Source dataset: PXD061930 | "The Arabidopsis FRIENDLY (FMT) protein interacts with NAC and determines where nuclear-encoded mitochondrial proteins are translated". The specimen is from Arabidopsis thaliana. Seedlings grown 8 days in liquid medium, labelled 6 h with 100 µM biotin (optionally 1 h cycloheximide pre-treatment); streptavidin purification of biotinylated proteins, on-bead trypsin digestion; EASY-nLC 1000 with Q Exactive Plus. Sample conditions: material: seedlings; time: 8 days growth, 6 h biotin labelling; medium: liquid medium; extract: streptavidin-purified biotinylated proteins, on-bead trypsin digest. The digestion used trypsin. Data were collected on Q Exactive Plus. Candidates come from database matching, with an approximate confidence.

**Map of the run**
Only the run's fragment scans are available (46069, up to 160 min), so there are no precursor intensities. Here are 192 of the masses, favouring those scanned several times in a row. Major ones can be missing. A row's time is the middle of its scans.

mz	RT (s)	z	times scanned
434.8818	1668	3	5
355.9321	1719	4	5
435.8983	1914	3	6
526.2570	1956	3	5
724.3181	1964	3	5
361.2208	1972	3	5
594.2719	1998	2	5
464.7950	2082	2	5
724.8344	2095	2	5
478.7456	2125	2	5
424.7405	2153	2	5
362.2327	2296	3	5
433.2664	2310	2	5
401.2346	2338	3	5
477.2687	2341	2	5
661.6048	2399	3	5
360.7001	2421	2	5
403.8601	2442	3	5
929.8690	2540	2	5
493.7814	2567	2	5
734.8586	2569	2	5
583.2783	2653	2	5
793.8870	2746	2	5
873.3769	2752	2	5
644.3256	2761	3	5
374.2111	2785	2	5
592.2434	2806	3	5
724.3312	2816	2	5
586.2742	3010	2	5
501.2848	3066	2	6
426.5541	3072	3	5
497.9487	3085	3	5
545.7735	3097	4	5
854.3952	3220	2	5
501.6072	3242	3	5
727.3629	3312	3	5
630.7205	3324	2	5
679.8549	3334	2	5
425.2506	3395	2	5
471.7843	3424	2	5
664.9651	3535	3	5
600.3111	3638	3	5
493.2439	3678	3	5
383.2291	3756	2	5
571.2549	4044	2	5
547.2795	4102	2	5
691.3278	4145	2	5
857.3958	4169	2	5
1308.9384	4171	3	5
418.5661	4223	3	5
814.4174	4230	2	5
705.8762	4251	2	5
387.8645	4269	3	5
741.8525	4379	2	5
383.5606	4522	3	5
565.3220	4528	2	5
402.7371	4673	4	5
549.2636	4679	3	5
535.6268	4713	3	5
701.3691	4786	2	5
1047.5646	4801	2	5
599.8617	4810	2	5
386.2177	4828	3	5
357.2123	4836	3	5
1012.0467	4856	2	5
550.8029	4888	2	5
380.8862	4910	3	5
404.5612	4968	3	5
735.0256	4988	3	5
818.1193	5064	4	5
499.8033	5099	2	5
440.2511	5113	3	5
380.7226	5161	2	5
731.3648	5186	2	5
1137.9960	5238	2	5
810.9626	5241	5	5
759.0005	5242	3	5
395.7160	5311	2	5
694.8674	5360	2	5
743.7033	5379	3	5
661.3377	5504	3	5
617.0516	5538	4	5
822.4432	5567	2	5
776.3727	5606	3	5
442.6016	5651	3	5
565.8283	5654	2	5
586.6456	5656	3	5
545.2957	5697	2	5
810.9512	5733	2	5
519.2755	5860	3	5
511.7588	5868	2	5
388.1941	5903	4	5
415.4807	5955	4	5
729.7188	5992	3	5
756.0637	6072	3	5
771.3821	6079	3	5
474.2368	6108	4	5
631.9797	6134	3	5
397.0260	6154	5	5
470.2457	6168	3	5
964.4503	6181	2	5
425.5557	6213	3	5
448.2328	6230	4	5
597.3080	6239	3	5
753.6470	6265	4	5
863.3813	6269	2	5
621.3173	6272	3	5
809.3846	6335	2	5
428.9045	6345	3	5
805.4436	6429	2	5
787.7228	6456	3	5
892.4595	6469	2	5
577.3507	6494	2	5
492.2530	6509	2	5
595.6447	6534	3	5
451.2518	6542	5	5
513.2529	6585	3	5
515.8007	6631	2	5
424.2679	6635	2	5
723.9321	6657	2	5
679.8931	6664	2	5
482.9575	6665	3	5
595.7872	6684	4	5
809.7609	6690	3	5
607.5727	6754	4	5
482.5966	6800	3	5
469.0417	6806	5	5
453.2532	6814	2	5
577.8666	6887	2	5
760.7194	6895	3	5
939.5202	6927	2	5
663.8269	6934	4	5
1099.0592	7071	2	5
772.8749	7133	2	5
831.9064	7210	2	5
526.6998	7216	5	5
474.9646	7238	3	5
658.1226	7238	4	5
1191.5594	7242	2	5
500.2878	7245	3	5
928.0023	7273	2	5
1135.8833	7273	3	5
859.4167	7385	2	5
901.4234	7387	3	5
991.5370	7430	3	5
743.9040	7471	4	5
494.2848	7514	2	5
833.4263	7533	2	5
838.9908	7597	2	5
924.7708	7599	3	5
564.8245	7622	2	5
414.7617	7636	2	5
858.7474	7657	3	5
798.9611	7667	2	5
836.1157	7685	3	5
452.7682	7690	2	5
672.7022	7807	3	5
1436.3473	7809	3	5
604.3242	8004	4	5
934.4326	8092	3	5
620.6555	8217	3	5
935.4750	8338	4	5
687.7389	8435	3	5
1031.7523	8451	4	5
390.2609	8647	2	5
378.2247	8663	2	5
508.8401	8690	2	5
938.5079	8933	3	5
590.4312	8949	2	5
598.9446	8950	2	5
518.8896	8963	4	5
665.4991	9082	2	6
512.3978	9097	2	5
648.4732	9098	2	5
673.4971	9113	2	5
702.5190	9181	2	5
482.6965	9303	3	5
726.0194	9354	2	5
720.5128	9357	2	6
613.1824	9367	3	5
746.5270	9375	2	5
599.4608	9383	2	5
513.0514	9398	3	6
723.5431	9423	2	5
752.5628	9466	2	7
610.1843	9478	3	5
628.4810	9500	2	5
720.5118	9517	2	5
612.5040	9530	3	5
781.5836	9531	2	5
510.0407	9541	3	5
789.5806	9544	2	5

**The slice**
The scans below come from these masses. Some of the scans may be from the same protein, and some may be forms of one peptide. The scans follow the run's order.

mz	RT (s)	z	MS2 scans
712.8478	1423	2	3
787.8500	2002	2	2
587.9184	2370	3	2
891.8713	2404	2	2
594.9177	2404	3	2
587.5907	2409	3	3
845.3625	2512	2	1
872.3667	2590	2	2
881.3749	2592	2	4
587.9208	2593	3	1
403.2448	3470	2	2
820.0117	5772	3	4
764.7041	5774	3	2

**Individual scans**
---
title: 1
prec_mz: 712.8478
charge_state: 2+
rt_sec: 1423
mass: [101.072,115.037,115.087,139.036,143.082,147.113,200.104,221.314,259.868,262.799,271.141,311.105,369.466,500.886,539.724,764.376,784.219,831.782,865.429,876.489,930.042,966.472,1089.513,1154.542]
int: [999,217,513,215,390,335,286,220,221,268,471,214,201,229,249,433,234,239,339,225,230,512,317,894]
Candidates, best first:
#1 AAQSTTTNSTTDVK	90%
Matched peaks: 101.07 is imm(Q), 115.09 is a2, 966.47 is y9, 271.14 is b3, 764.38 is y7, 143.08 is b2, 865.43 is y8, 147.11 is y1, 200.10 is internal AQ

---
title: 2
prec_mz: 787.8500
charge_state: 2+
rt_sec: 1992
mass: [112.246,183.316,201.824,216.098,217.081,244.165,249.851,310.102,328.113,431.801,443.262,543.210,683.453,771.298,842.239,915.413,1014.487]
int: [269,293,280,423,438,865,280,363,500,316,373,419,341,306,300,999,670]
Candidates, best first:
#1 ESESQVENNDAQPK	90%
Matched peaks: 915.41 is y8, 244.17 is y2, 1014.49 is y9, 328.11 is b3-H2O, 217.08 is b2, 216.10 is internal SQ, 443.26 is y4

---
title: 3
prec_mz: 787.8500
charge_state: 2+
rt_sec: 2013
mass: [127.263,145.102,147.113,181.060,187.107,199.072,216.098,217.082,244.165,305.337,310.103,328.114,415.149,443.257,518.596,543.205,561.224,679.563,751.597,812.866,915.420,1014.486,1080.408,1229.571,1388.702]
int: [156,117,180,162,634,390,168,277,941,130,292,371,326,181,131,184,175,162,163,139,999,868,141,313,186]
Same precursor as scan 2 and at about the same time. The peaks in common include scan 2's b2, y2, y4, y8 and y9.
Candidates, best first:
#1 ESESQVENNDAQPK	99%
Matched peaks: 915.42 is y8, 244.17 is y2, 1014.49 is y9, 199.07 is b2-H2O, 328.11 is b3-H2O, 415.15 is b4-H2O, 1229.57 is y11, 217.08 is b2, 543.21 is b5-H2O, 443.26 is y4, 147.11 is y1, 561.22 is b5, 216.10 is internal SQ

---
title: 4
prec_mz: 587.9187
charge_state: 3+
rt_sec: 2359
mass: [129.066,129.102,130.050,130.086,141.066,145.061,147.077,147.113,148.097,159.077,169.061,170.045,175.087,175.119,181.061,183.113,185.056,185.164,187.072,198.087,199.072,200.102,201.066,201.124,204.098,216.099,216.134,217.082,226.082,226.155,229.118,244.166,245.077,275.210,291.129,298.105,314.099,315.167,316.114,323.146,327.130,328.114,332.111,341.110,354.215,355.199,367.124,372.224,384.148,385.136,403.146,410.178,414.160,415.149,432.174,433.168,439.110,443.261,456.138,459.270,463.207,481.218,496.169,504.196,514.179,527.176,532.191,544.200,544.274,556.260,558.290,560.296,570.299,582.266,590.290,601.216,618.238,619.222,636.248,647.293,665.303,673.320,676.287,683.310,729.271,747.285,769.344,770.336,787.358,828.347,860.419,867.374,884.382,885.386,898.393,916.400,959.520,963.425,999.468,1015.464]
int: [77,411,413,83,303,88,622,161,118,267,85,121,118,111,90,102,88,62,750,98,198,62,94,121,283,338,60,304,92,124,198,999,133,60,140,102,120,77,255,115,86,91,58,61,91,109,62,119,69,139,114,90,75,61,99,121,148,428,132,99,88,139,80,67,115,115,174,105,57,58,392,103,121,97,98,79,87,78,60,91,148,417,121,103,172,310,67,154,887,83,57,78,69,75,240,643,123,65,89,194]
Against scan 3, the neutral mass is about 187.05 Da heavier. The peaks in common include scan 3's y1, y2 and y4.
Candidates, best first:
#1 ADESESQVENN(deam)DAQPK	95%
Matched peaks: 244.17 is y2, 787.36 is y7, 187.07 is b2, 916.40 is y8, 443.26 is y4, 673.32 is y6, 129.10 is y1-H2O, 558.29 is y5, 216.10 is internal SQ, 747.29 is b7, 217.08 is internal ES, 159.08 is a2, 316.11 is b3, 898.39 is y8-H2O, 229.12 is internal VE, 199.07 is internal ES-H2O, 1015.46 is y9, 532.19 is b5, 729.27 is b7-H2O, 147.11 is y1, 770.34 is y7-NH3, 385.14 is b4-H2O, 245.08 is internal DE, 226.16 is y2-H2O, 201.12 is internal VE-CO, 314.10 is internal DES-H2O, 372.22 is y3, 514.18 is b5-H2O, 403.15 is b4, 355.20 is y3-NH3, 298.11 is b3-H2O, 432.17 is internal SESQ, 198.09 is internal SQ-H2O, 354.22 is y3-H2O, 169.06 is b2-H2O, 130.09 is y1-NH3, 601.22 is b6-H2O, 619.22 is b6, 315.17 is internal SQV, 769.34 is y7-H2O, 504.20 is a5, 200.10 is internal AQ, 332.11 is internal DES

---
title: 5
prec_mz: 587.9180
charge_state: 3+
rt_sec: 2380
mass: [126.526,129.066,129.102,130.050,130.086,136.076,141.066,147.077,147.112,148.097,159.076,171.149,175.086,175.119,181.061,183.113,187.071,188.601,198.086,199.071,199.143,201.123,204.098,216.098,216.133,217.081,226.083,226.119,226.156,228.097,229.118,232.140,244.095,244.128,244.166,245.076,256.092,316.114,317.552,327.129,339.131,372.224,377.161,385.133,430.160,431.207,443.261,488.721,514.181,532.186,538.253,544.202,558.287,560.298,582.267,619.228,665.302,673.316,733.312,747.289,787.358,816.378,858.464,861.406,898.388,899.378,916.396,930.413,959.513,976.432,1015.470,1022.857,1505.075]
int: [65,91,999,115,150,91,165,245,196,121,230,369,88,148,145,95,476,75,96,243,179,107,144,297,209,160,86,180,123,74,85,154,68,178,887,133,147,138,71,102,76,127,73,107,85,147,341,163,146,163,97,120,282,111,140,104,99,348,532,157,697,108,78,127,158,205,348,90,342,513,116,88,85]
The same precursor as scan 4 and at about the same time. The peaks in common include that scan's y2, y3, y4, y5, y6, y7, y8 and y9.
Candidates, best first:
#1 ADESESQVENN(deam)DAQPK	98%
Matched peaks: 129.10 is y1-H2O, 244.17 is y2, 787.36 is y7, 187.07 is b2, 916.40 is y8, 673.32 is y6, 443.26 is y4, 558.29 is y5, 159.08 is a2, 899.38 is y8-NH3, 147.11 is y1, 532.19 is b5, 898.39 is y8-H2O, 130.09 is y1-NH3, 514.18 is b5-H2O, 316.11 is b3, 372.22 is y3, 226.16 is y2-H2O, 1015.47 is y9, 385.13 is b4-H2O, 430.16 is internal N(deam)DAQ

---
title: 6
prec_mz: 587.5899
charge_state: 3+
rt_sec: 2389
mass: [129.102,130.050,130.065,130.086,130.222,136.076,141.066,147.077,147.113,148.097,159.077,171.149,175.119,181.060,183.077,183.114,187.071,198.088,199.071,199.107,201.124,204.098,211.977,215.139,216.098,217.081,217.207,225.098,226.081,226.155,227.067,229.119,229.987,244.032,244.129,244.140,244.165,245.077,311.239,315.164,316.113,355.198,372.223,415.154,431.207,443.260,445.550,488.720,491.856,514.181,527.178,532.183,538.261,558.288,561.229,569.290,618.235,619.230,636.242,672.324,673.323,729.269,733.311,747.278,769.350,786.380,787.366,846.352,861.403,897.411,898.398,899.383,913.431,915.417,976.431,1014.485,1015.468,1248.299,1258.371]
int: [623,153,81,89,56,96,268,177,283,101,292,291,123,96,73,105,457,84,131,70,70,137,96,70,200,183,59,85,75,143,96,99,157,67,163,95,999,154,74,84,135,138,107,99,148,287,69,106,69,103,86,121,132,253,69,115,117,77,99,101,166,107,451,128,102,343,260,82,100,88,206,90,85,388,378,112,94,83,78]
Against scan 5, this peptide measures about 0.98 Da lighter. The peaks in common include scan 5's b2, b3, b5, y1, y2, y3, y4 and y5. Moved by the same mass: scan 5's y6 to 672.32, y7 to 786.38, y8 to 915.42, y9 to 1014.49.
Candidates, best first:
#1 ADESESQVENNDAQPK	99%
Matched peaks: 244.17 is y2, 129.10 is y1-H2O, 187.07 is b2, 915.42 is y8, 786.38 is y7, 159.08 is a2, 443.26 is y4, 147.11 is y1, 558.29 is y5, 898.40 is y8-NH3, 226.16 is y2-H2O, 355.20 is y3-NH3, 316.11 is b3, 747.28 is b7, 532.18 is b5, 1014.49 is y9, 372.22 is y3, 729.27 is b7-H2O, 514.18 is b5-H2O, 769.35 is y7-NH3, 672.32 is y6, 415.15 is internal NNDA, 130.09 is y1-NH3, 897.41 is y8-H2O, 315.16 is internal SQV, 846.35 is b8

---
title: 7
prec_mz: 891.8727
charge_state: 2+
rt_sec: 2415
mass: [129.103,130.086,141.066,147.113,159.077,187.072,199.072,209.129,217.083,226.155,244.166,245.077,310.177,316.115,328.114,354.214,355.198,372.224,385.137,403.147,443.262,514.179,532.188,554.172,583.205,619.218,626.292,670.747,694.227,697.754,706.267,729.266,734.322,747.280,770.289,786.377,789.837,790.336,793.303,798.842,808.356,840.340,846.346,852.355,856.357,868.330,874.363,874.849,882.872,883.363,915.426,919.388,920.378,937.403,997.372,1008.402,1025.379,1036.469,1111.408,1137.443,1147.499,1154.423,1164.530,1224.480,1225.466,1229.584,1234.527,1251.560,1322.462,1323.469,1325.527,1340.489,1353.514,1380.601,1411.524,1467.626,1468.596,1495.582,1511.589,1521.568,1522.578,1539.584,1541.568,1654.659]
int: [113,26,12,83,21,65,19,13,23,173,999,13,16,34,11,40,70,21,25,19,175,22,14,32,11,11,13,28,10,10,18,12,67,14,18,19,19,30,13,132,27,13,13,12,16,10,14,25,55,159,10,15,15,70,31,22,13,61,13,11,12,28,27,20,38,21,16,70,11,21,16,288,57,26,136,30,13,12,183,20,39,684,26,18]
Compared with scan 6, the neutral mass is about 21.98 Da heavier. Shared peaks include scan 6's b5, b7, b8, y1, y2, y3, y4 and y7. Shifted by that mass: that scan's y8 to 937.40, y9 to 1036.47.
Candidates, best first:
#1 ADESESQVENNDAQPK and a sodium ion in place of a proton (+21.982 Da), position not fixed by the fragments	90%
Matched peaks: 244.17 is y2, 1539.58 is b14, 1340.49 is b12, 1511.59 is a14, 443.26 is y4, 226.16 is y2-H2O, 883.36 is p-NH3++, 1411.52 is b13, 798.84 is y14++, 129.10 is y1-H2O, 147.11 is y1, 937.40 is y8, 1251.56 is y11, 355.20 is y3-NH3, 734.32 is y13++, 187.07 is b2, 1036.47 is y9, 882.87 is p-H2O++, 354.21 is y3-H2O, 1225.47 is b11, 316.12 is b3, 997.37 is b9, 1467.63 is y13, 790.34 is y14-NH3++, 1164.53 is y10, 130.09 is y1-NH3, 1380.60 is y12, 385.14 is b4-H2O, 217.08 is internal ES, 514.18 is b5-H2O, 159.08 is a2, 372.22 is y3, 1323.47 is b12-NH3, 1521.57 is b14-H2O, 786.38 is y7, 789.84 is y14-H2O++, 199.07 is internal ES-H2O, 403.15 is b4, 1234.53 is y11-NH3, 856.36 is y15++, 920.38 is y8-NH3, 919.39 is y8-H2O, 532.19 is b5, 747.28 is b7, 1111.41 is b10, 846.35 is b8, 245.08 is internal DE, 1147.50 is y10-NH3, 729.27 is b7-H2O, 619.22 is b6

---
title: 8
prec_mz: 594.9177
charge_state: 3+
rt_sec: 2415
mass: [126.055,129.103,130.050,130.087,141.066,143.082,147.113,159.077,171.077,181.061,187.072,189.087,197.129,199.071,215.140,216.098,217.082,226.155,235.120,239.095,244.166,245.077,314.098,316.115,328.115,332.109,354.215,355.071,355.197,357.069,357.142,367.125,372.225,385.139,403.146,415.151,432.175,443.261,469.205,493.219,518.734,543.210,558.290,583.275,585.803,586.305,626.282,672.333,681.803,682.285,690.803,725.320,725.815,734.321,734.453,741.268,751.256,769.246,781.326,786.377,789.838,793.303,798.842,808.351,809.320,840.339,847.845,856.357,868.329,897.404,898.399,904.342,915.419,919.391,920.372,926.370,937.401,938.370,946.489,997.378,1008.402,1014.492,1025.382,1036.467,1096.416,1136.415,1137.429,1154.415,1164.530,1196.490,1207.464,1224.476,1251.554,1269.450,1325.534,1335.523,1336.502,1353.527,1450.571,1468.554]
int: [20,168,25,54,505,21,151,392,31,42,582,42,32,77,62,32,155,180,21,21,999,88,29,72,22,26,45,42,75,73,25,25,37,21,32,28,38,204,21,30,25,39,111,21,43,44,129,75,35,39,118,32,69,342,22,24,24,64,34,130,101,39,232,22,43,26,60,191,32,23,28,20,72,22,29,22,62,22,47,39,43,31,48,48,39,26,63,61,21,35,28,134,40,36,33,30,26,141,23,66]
The same neutral mass as scan 7, at another charge and at about the same time. Recurring here: that scan's y7, y8, y9, y10, y11, y13++, y14++ and y15++.
Candidates, best first:
#1 ADESESQVENNDAQPK with a sodium ion in place of a proton (+21.982 Da) (unlocalised)	90%
Matched peaks: 244.17 is y2, 187.07 is b2, 159.08 is a2, 734.32 is y13++, 798.84 is y14++, 443.26 is y4, 856.36 is y15++, 226.16 is y2-H2O, 129.10 is y1-H2O, 217.08 is internal ES, 147.11 is y1, 786.38 is y7, 626.28 is y11++, 690.80 is y12++, 558.29 is y5, 789.84 is y14-H2O++, 245.08 is internal DE, 199.07 is internal ES-H2O, 355.20 is y3-NH3, 672.33 is y6, 316.12 is b3, 725.82 is y13-NH3++, 937.40 is y8, 847.85 is y15-NH3++, 130.09 is y1-NH3, 1036.47 is y9, 354.22 is y3-H2O, 189.09 is internal ES-CO, 1251.55 is y11, 997.38 is b9, 682.29 is y12-NH3++, 432.18 is internal SESQ, 372.23 is y3, 681.80 is y12-H2O++, 725.32 is y13-H2O++, 403.15 is b4, 216.10 is internal SQ, 920.37 is y8-NH3, 314.10 is internal DES-H2O, 332.11 is internal DES, 518.73 is y9++, 919.39 is y8-H2O, 385.14 is b4-H2O, 1164.53 is y10, 469.21 is y8++

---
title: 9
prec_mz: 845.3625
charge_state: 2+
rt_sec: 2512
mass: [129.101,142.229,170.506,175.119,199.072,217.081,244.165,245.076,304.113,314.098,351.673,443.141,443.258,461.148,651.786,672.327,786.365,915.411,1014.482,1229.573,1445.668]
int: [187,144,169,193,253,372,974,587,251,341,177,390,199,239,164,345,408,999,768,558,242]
Relative to scan 6, this peptide measures about 71.04 Da lighter. Recurring here: scan 6's y2, y4, y6, y7, y8 and y9. Moved by the same mass: that scan's b3 to 245.08 (b2 here), b5 to 461.15 (b4 here).
Candidates, best first:
#1 DESESQVENNDAQPK	99%
Matched peaks: 915.41 is y8, 244.17 is y2, 1014.48 is y9, 245.08 is b2, 1229.57 is y11, 786.37 is y7, 443.14 is b4-H2O, 217.08 is a2, 672.33 is y6, 314.10 is b3-H2O, 304.11 is a3, 461.15 is b4, 443.26 is y4, 129.10 is y1-H2O

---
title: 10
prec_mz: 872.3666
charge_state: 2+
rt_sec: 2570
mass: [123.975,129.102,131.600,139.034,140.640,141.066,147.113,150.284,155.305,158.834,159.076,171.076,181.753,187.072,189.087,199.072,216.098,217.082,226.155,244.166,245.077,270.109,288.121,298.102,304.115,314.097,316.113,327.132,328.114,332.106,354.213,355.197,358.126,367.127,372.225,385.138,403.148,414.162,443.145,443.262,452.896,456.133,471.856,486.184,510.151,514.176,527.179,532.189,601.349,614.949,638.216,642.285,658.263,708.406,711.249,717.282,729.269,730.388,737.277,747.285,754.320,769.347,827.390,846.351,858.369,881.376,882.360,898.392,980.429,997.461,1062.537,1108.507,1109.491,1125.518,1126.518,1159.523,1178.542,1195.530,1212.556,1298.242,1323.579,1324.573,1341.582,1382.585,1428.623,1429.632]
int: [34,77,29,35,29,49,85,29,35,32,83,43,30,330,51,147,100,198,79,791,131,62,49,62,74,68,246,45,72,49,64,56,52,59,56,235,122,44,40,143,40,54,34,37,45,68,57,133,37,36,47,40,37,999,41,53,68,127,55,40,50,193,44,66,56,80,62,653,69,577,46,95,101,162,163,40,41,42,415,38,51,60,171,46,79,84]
Candidates, best first:
#1 ADESESQVEN(-nh3)NDAQPK	35%
#2 ADESESQVENN(-nh3)DAQPK	35%
#3 none of these	30%
Positional isomers that this scan does not fully resolve.
Matched peaks for the first candidate: 244.17 is y2, 898.39 is y8, 997.46 is y9, 1212.56 is y11, 187.07 is b2, 316.11 is b3, 385.14 is b4-H2O, 217.08 is internal ES, 769.35 is y7, 1341.58 is y12, 1126.52 is y10 M+1, 1125.52 is y10, 199.07 is internal ES-H2O, 443.26 is y4, 532.19 is b5, 245.08 is internal DE, 403.15 is b4, 216.10 is internal SQ, 147.11 is y1, 1429.63 is y13 M+1, 159.08 is a2, 1428.62 is y13, 226.16 is y2-H2O, 129.10 is y1-H2O, 304.12 is internal SES, 980.43 is y9-NH3, 514.18 is b5-H2O, 729.27 is b7-H2O, 846.35 is b8, 354.21 is y3-H2O, 298.10 is b3-H2O, 1324.57 is y12-NH3, 372.23 is y3, 355.20 is y3-NH3, 456.13 is internal EN(-nh3)ND, 189.09 is internal ES-CO, 1323.58 is y12-H2O, 288.12 is a3, 1195.53 is y11-NH3, 747.29 is b7

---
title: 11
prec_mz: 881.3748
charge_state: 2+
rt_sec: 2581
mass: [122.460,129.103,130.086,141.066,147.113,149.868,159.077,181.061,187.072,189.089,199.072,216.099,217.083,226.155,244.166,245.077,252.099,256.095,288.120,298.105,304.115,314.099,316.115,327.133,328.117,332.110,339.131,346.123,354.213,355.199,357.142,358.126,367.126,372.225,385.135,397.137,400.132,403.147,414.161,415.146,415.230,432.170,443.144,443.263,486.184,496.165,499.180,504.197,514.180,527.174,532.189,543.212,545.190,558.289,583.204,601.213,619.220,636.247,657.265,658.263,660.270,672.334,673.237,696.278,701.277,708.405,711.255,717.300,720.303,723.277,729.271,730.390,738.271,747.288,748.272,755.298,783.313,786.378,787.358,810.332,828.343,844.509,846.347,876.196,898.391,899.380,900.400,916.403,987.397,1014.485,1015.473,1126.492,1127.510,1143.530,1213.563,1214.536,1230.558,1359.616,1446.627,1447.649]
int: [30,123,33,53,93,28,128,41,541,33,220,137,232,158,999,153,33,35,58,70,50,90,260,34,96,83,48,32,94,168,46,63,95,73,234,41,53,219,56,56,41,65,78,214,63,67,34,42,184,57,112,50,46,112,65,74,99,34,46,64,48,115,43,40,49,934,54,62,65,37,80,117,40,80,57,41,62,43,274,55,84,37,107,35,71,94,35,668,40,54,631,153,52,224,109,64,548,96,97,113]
The same neutral mass as scan 4, at another charge, but 4 min later. A modification may sit on another residue here, which would move the fragments between the two sites. Recurring here: that scan's y1, y2, y3, y4, y5, y7, y8 and y9.
Candidates, best first:
#1 ADESESQVEN(deam)NDAQPK	85%
#2 ADESESQVENN(deam)DAQPK	10%
Positional isomers that this scan does not fully resolve.
Matched peaks for the first candidate: 244.17 is y2, 916.40 is y8, 1015.47 is y9, 1230.56 is y11, 187.07 is b2, 787.36 is y7, 316.12 is b3, 385.14 is b4-H2O, 217.08 is internal ES, 1143.53 is y10, 199.07 is internal ES-H2O, 403.15 is b4, 443.26 is y4, 514.18 is b5-H2O, 355.20 is y3-NH3, 226.16 is y2-H2O, 245.08 is internal DE, 216.10 is internal SQ, 159.08 is a2, 129.10 is y1-H2O, 672.33 is y6, 532.19 is b5, 558.29 is y5, 846.35 is b8, 619.22 is b6, 1446.63 is y13, 328.12 is internal ESE-H2O, 1359.62 is y12, 354.21 is y3-H2O, 899.38 is y8-NH3, 147.11 is y1, 314.10 is internal DES-H2O, 828.34 is b8-H2O, 332.11 is internal DES, 729.27 is b7-H2O, 601.21 is b6-H2O, 372.23 is y3, 898.39 is y8-H2O, 298.11 is b3-H2O, 432.17 is internal SESQ, 288.12 is a3, 304.12 is internal SES, 504.20 is a5, 189.09 is internal ES-CO, 130.09 is y1-NH3, 346.12 is internal ESE

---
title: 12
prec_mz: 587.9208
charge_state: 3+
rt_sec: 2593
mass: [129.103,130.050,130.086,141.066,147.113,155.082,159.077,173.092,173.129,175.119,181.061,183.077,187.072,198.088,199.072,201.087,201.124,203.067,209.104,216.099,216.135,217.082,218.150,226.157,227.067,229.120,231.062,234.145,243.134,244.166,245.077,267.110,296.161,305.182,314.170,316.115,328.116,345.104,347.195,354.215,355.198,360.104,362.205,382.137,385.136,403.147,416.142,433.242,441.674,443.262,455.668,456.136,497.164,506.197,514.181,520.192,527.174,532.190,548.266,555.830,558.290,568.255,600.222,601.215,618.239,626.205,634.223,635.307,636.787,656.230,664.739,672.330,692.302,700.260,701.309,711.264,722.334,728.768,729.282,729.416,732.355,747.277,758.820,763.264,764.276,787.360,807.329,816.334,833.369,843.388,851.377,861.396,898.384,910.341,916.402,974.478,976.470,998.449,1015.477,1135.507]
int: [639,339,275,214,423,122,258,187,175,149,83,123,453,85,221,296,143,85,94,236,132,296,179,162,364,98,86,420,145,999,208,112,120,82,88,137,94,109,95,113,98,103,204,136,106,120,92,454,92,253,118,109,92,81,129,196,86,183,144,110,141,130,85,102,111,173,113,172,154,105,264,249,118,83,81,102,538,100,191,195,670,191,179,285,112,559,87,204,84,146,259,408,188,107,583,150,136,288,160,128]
Same neutral mass as scan 11, at another charge and at about the same time. The peaks in common include that scan's y1, y2, y4, y5, y6, y7, y8 and y9.
Candidates, best first:
#1 ADESESQVEN(deam)NDAQPK	95%
Matched peaks: 244.17 is y2, 129.10 is y1-H2O, 916.40 is y8, 787.36 is y7, 187.07 is b2, 147.11 is y1, 998.45 is y9-NH3, 130.09 is y1-NH3, 159.08 is a2, 443.26 is y4, 672.33 is y6, 747.28 is b7, 898.38 is y8-H2O, 532.19 is b5, 226.16 is y2-H2O, 1015.48 is y9, 558.29 is y5, 316.12 is b3, 514.18 is b5-H2O, 403.15 is b4, 354.22 is y3-H2O, 345.10 is internal N(deam)ND, 385.14 is b4-H2O, 601.22 is b6-H2O, 355.20 is y3-NH3, 416.14 is internal N(deam)NDA

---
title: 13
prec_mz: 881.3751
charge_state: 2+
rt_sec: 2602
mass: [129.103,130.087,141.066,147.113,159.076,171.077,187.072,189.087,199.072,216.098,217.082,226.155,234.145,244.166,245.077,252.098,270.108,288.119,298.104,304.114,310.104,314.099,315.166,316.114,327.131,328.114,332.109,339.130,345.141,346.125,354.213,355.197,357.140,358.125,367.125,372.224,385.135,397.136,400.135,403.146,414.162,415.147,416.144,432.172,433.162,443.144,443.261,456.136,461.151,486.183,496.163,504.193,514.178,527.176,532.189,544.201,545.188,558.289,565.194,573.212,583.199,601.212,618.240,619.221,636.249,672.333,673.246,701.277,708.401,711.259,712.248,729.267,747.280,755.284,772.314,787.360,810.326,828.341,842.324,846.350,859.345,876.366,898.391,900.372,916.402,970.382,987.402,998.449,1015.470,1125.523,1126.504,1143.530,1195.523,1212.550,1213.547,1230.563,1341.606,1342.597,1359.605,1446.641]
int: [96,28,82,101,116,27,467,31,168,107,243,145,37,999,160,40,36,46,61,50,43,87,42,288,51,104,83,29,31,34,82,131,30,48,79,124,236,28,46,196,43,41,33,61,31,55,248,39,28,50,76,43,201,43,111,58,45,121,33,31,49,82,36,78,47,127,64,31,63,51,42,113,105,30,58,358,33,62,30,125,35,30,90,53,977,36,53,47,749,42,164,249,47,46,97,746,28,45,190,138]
Same precursor as scan 11 and at about the same time. Recurring here: scan 11's y6, y7, y8, y9, y10, y11, y12 and y13.
Candidates, best first:
#1 ADESESQVEN(deam)NDAQPK	95%
Matched peaks: 244.17 is y2, 916.40 is y8, 1015.47 is y9, 1230.56 is y11, 187.07 is b2, 787.36 is y7, 316.11 is b3, 1143.53 is y10, 443.26 is y4, 217.08 is internal ES, 385.14 is b4-H2O, 514.18 is b5-H2O, 403.15 is b4, 1359.61 is y12, 199.07 is internal ES-H2O, 1126.50 is y10-NH3, 245.08 is internal DE, 226.16 is y2-H2O, 1446.64 is y13, 355.20 is y3-NH3, 672.33 is y6, 846.35 is b8, 372.22 is y3, 558.29 is y5, 159.08 is a2, 729.27 is b7-H2O, 532.19 is b5, 216.10 is internal SQ, 747.28 is b7, 328.11 is internal ESE-H2O, 147.11 is y1, 129.10 is y1-H2O, 898.39 is y8-H2O, 314.10 is internal DES-H2O, 332.11 is internal DES, 354.21 is y3-H2O, 601.21 is b6-H2O, 619.22 is b6, 828.34 is b8-H2O, 432.17 is internal SESQ, 298.10 is b3-H2O, 327.13 is internal ESQ-H2O, 304.11 is internal SES, 998.45 is y9-NH3, 288.12 is a3, 1212.55 is y11-H2O, 504.19 is a5, 1125.52 is y10-H2O, 315.17 is internal SQV, 346.13 is internal ESE, 416.14 is internal N(deam)NDA, 189.09 is internal ES-CO, 345.14 is internal ESQ, 461.15 is internal DESE, 130.09 is y1-NH3

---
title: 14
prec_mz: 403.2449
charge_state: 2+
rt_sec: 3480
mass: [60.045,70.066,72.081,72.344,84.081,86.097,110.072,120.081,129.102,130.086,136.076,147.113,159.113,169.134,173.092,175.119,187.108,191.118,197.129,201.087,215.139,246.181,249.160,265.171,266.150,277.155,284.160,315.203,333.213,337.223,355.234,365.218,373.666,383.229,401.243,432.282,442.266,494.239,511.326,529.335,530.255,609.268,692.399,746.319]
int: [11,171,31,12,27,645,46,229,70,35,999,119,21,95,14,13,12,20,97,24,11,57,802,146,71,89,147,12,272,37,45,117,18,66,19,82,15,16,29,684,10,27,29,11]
Candidates, best first:
#1 LYPVSVK	99%
Matched peaks: 136.08 is imm(Y), 249.16 is a2, 529.34 is y5, 86.10 is imm(L/I), 333.21 is y3, 70.07 is imm(P), 284.16 is internal PVS, 265.17 is y5++, 147.11 is y1, 197.13 is internal PV, 169.13 is internal PV-CO, 277.16 is b2, 432.28 is y4, 266.15 is internal PVS-H2O, 129.10 is y1-H2O, 383.23 is internal PVSV, 246.18 is y2, 130.09 is y1-NH3, 72.08 is imm(V), 692.40 is y6, 511.33 is y5-H2O, 84.08 is imm(K-NH3), 159.11 is internal VS-CO, 187.11 is internal VS, 315.20 is y3-H2O, 60.05 is imm(S)

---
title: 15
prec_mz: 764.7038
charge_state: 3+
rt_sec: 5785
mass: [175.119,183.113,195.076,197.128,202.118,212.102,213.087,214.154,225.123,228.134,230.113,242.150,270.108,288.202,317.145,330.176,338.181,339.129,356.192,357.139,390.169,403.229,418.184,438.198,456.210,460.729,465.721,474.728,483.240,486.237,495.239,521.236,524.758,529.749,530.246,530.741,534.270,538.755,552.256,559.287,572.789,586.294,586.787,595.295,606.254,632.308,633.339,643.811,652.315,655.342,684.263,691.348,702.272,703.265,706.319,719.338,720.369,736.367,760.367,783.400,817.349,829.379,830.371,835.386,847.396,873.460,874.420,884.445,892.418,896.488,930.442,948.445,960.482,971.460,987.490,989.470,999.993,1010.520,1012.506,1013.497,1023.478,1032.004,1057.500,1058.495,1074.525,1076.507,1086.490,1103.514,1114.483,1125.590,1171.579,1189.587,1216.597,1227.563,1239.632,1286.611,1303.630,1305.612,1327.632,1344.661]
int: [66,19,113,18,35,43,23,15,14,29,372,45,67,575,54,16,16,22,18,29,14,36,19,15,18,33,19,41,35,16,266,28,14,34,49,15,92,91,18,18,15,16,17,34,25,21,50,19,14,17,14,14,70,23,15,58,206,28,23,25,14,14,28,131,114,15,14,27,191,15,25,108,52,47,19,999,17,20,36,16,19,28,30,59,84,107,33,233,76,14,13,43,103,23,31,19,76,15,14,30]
Candidates, best first:
#1 TQSGGKM(ox)ELQLNPGDSVMDIR	99%
Matched peaks: 989.47 is y9, 288.20 is y2, 230.11 is b2, 495.24 is y9++, 1103.51 is y10, 720.37 is y6, 892.42 is y8, 948.45 is b9, 1076.51 is b10, 1216.60 is y11, 534.27 is y4, 538.76 is b10++, 1303.63 is b12, 270.11 is internal PGD, 175.12 is y1, 1058.50 is b10-H2O, 317.15 is b3, 633.34 is y5, 530.25 is b10-NH3++, 971.46 is y9-H2O, 242.15 is internal LQ, 1189.59 is b11, 212.10 is b2-H2O, 474.73 is b9++, 1012.51 is b10-CH4SO, 403.23 is y3, 202.12 is y3++, 529.75 is b10-H2O++, 595.30 is b11++, 1086.49 is y10-NH3, 1239.63 is b12-CH4SO, 1344.66 is y12, 357.14 is b4-NH3, 228.13 is internal LN, 1032.00 is y19++, 884.45 is b9-CH4SO, 930.44 is b9-H2O, 213.09 is b2-NH3, 465.72 is b9-H2O++, 1286.61 is b12-NH3, 1023.48 is y19-NH3++, 418.18 is b8++, 643.81 is b12-NH3++, 456.21 is internal PGDSV, 552.26 is y10++, 559.29 is b6, 356.19 is internal QLN, 999.99 is y19-CH4SO++, 586.79 is b11-NH3++, 486.24 is y9-H2O++, 586.29 is b11-H2O++, 330.18 is internal SGGK, 214.15 is internal LQ-CO, 438.20 is y8-NH3++, 706.32 is b7, 652.32 is b12++, 1327.63 is y12-NH3, 817.35 is b8-H2O, 390.17 is internal M(ox)EL, 1125.59 is b11-CH4SO, 1171.58 is b11-H2O

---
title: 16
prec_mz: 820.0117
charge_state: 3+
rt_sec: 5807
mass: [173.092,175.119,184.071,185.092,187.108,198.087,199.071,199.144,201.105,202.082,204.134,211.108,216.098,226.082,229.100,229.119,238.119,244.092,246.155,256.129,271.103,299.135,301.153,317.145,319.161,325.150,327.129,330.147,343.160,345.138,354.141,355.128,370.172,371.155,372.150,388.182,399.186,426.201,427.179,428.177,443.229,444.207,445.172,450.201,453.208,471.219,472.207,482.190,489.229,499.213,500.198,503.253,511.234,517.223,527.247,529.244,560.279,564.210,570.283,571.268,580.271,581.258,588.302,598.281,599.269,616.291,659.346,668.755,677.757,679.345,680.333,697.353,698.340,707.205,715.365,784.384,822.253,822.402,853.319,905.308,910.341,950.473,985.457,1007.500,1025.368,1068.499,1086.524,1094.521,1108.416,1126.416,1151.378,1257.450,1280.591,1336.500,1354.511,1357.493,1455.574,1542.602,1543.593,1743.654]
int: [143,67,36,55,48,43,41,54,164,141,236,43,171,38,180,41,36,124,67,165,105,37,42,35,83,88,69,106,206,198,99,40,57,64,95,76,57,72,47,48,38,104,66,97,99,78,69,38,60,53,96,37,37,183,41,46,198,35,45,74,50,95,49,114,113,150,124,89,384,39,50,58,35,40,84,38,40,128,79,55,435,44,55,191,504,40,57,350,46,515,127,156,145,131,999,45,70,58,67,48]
Candidates, best first: no confident match

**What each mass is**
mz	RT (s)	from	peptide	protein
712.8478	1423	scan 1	AAQSTTTNSTTDVK	FMT
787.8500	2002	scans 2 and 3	ESESQVENNDAQPK	FMT
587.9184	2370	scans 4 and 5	ADESESQVENN(deam)DAQPK	FMT
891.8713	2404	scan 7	ADESESQVENNDAQPK with a sodium ion in place of a proton (+21.982 Da) (unlocalised)	FMT
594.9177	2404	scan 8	ADESESQVENNDAQPK with a sodium ion in place of a proton (+21.982 Da) (unlocalised)	FMT
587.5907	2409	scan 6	ADESESQVENNDAQPK	FMT
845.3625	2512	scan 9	DESESQVENNDAQPK	FMT
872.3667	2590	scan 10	ADESESQVEN(-nh3)NDAQPK (only a guess)	FMT, if the peptide is right
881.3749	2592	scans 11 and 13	ADESESQVEN(deam)NDAQPK	FMT
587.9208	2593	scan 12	ADESESQVEN(deam)NDAQPK	FMT
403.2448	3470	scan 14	LYPVSVK	FMT
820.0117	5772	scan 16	unassigned	-
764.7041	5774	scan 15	TQSGGKM(ox)ELQLNPGDSVMDIR	FMT

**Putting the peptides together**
- Scans 1, 2, 3, 4, 5, 6, 7, 8, 9, 11, 12, 13, 14 and 15: 6 peptides of Clustered mitochondria protein (FMT, F4J5S1). These scans cover residues 13-26, 86-101 and 107-134 of its 1407 residues. Scan 10 may belong here too.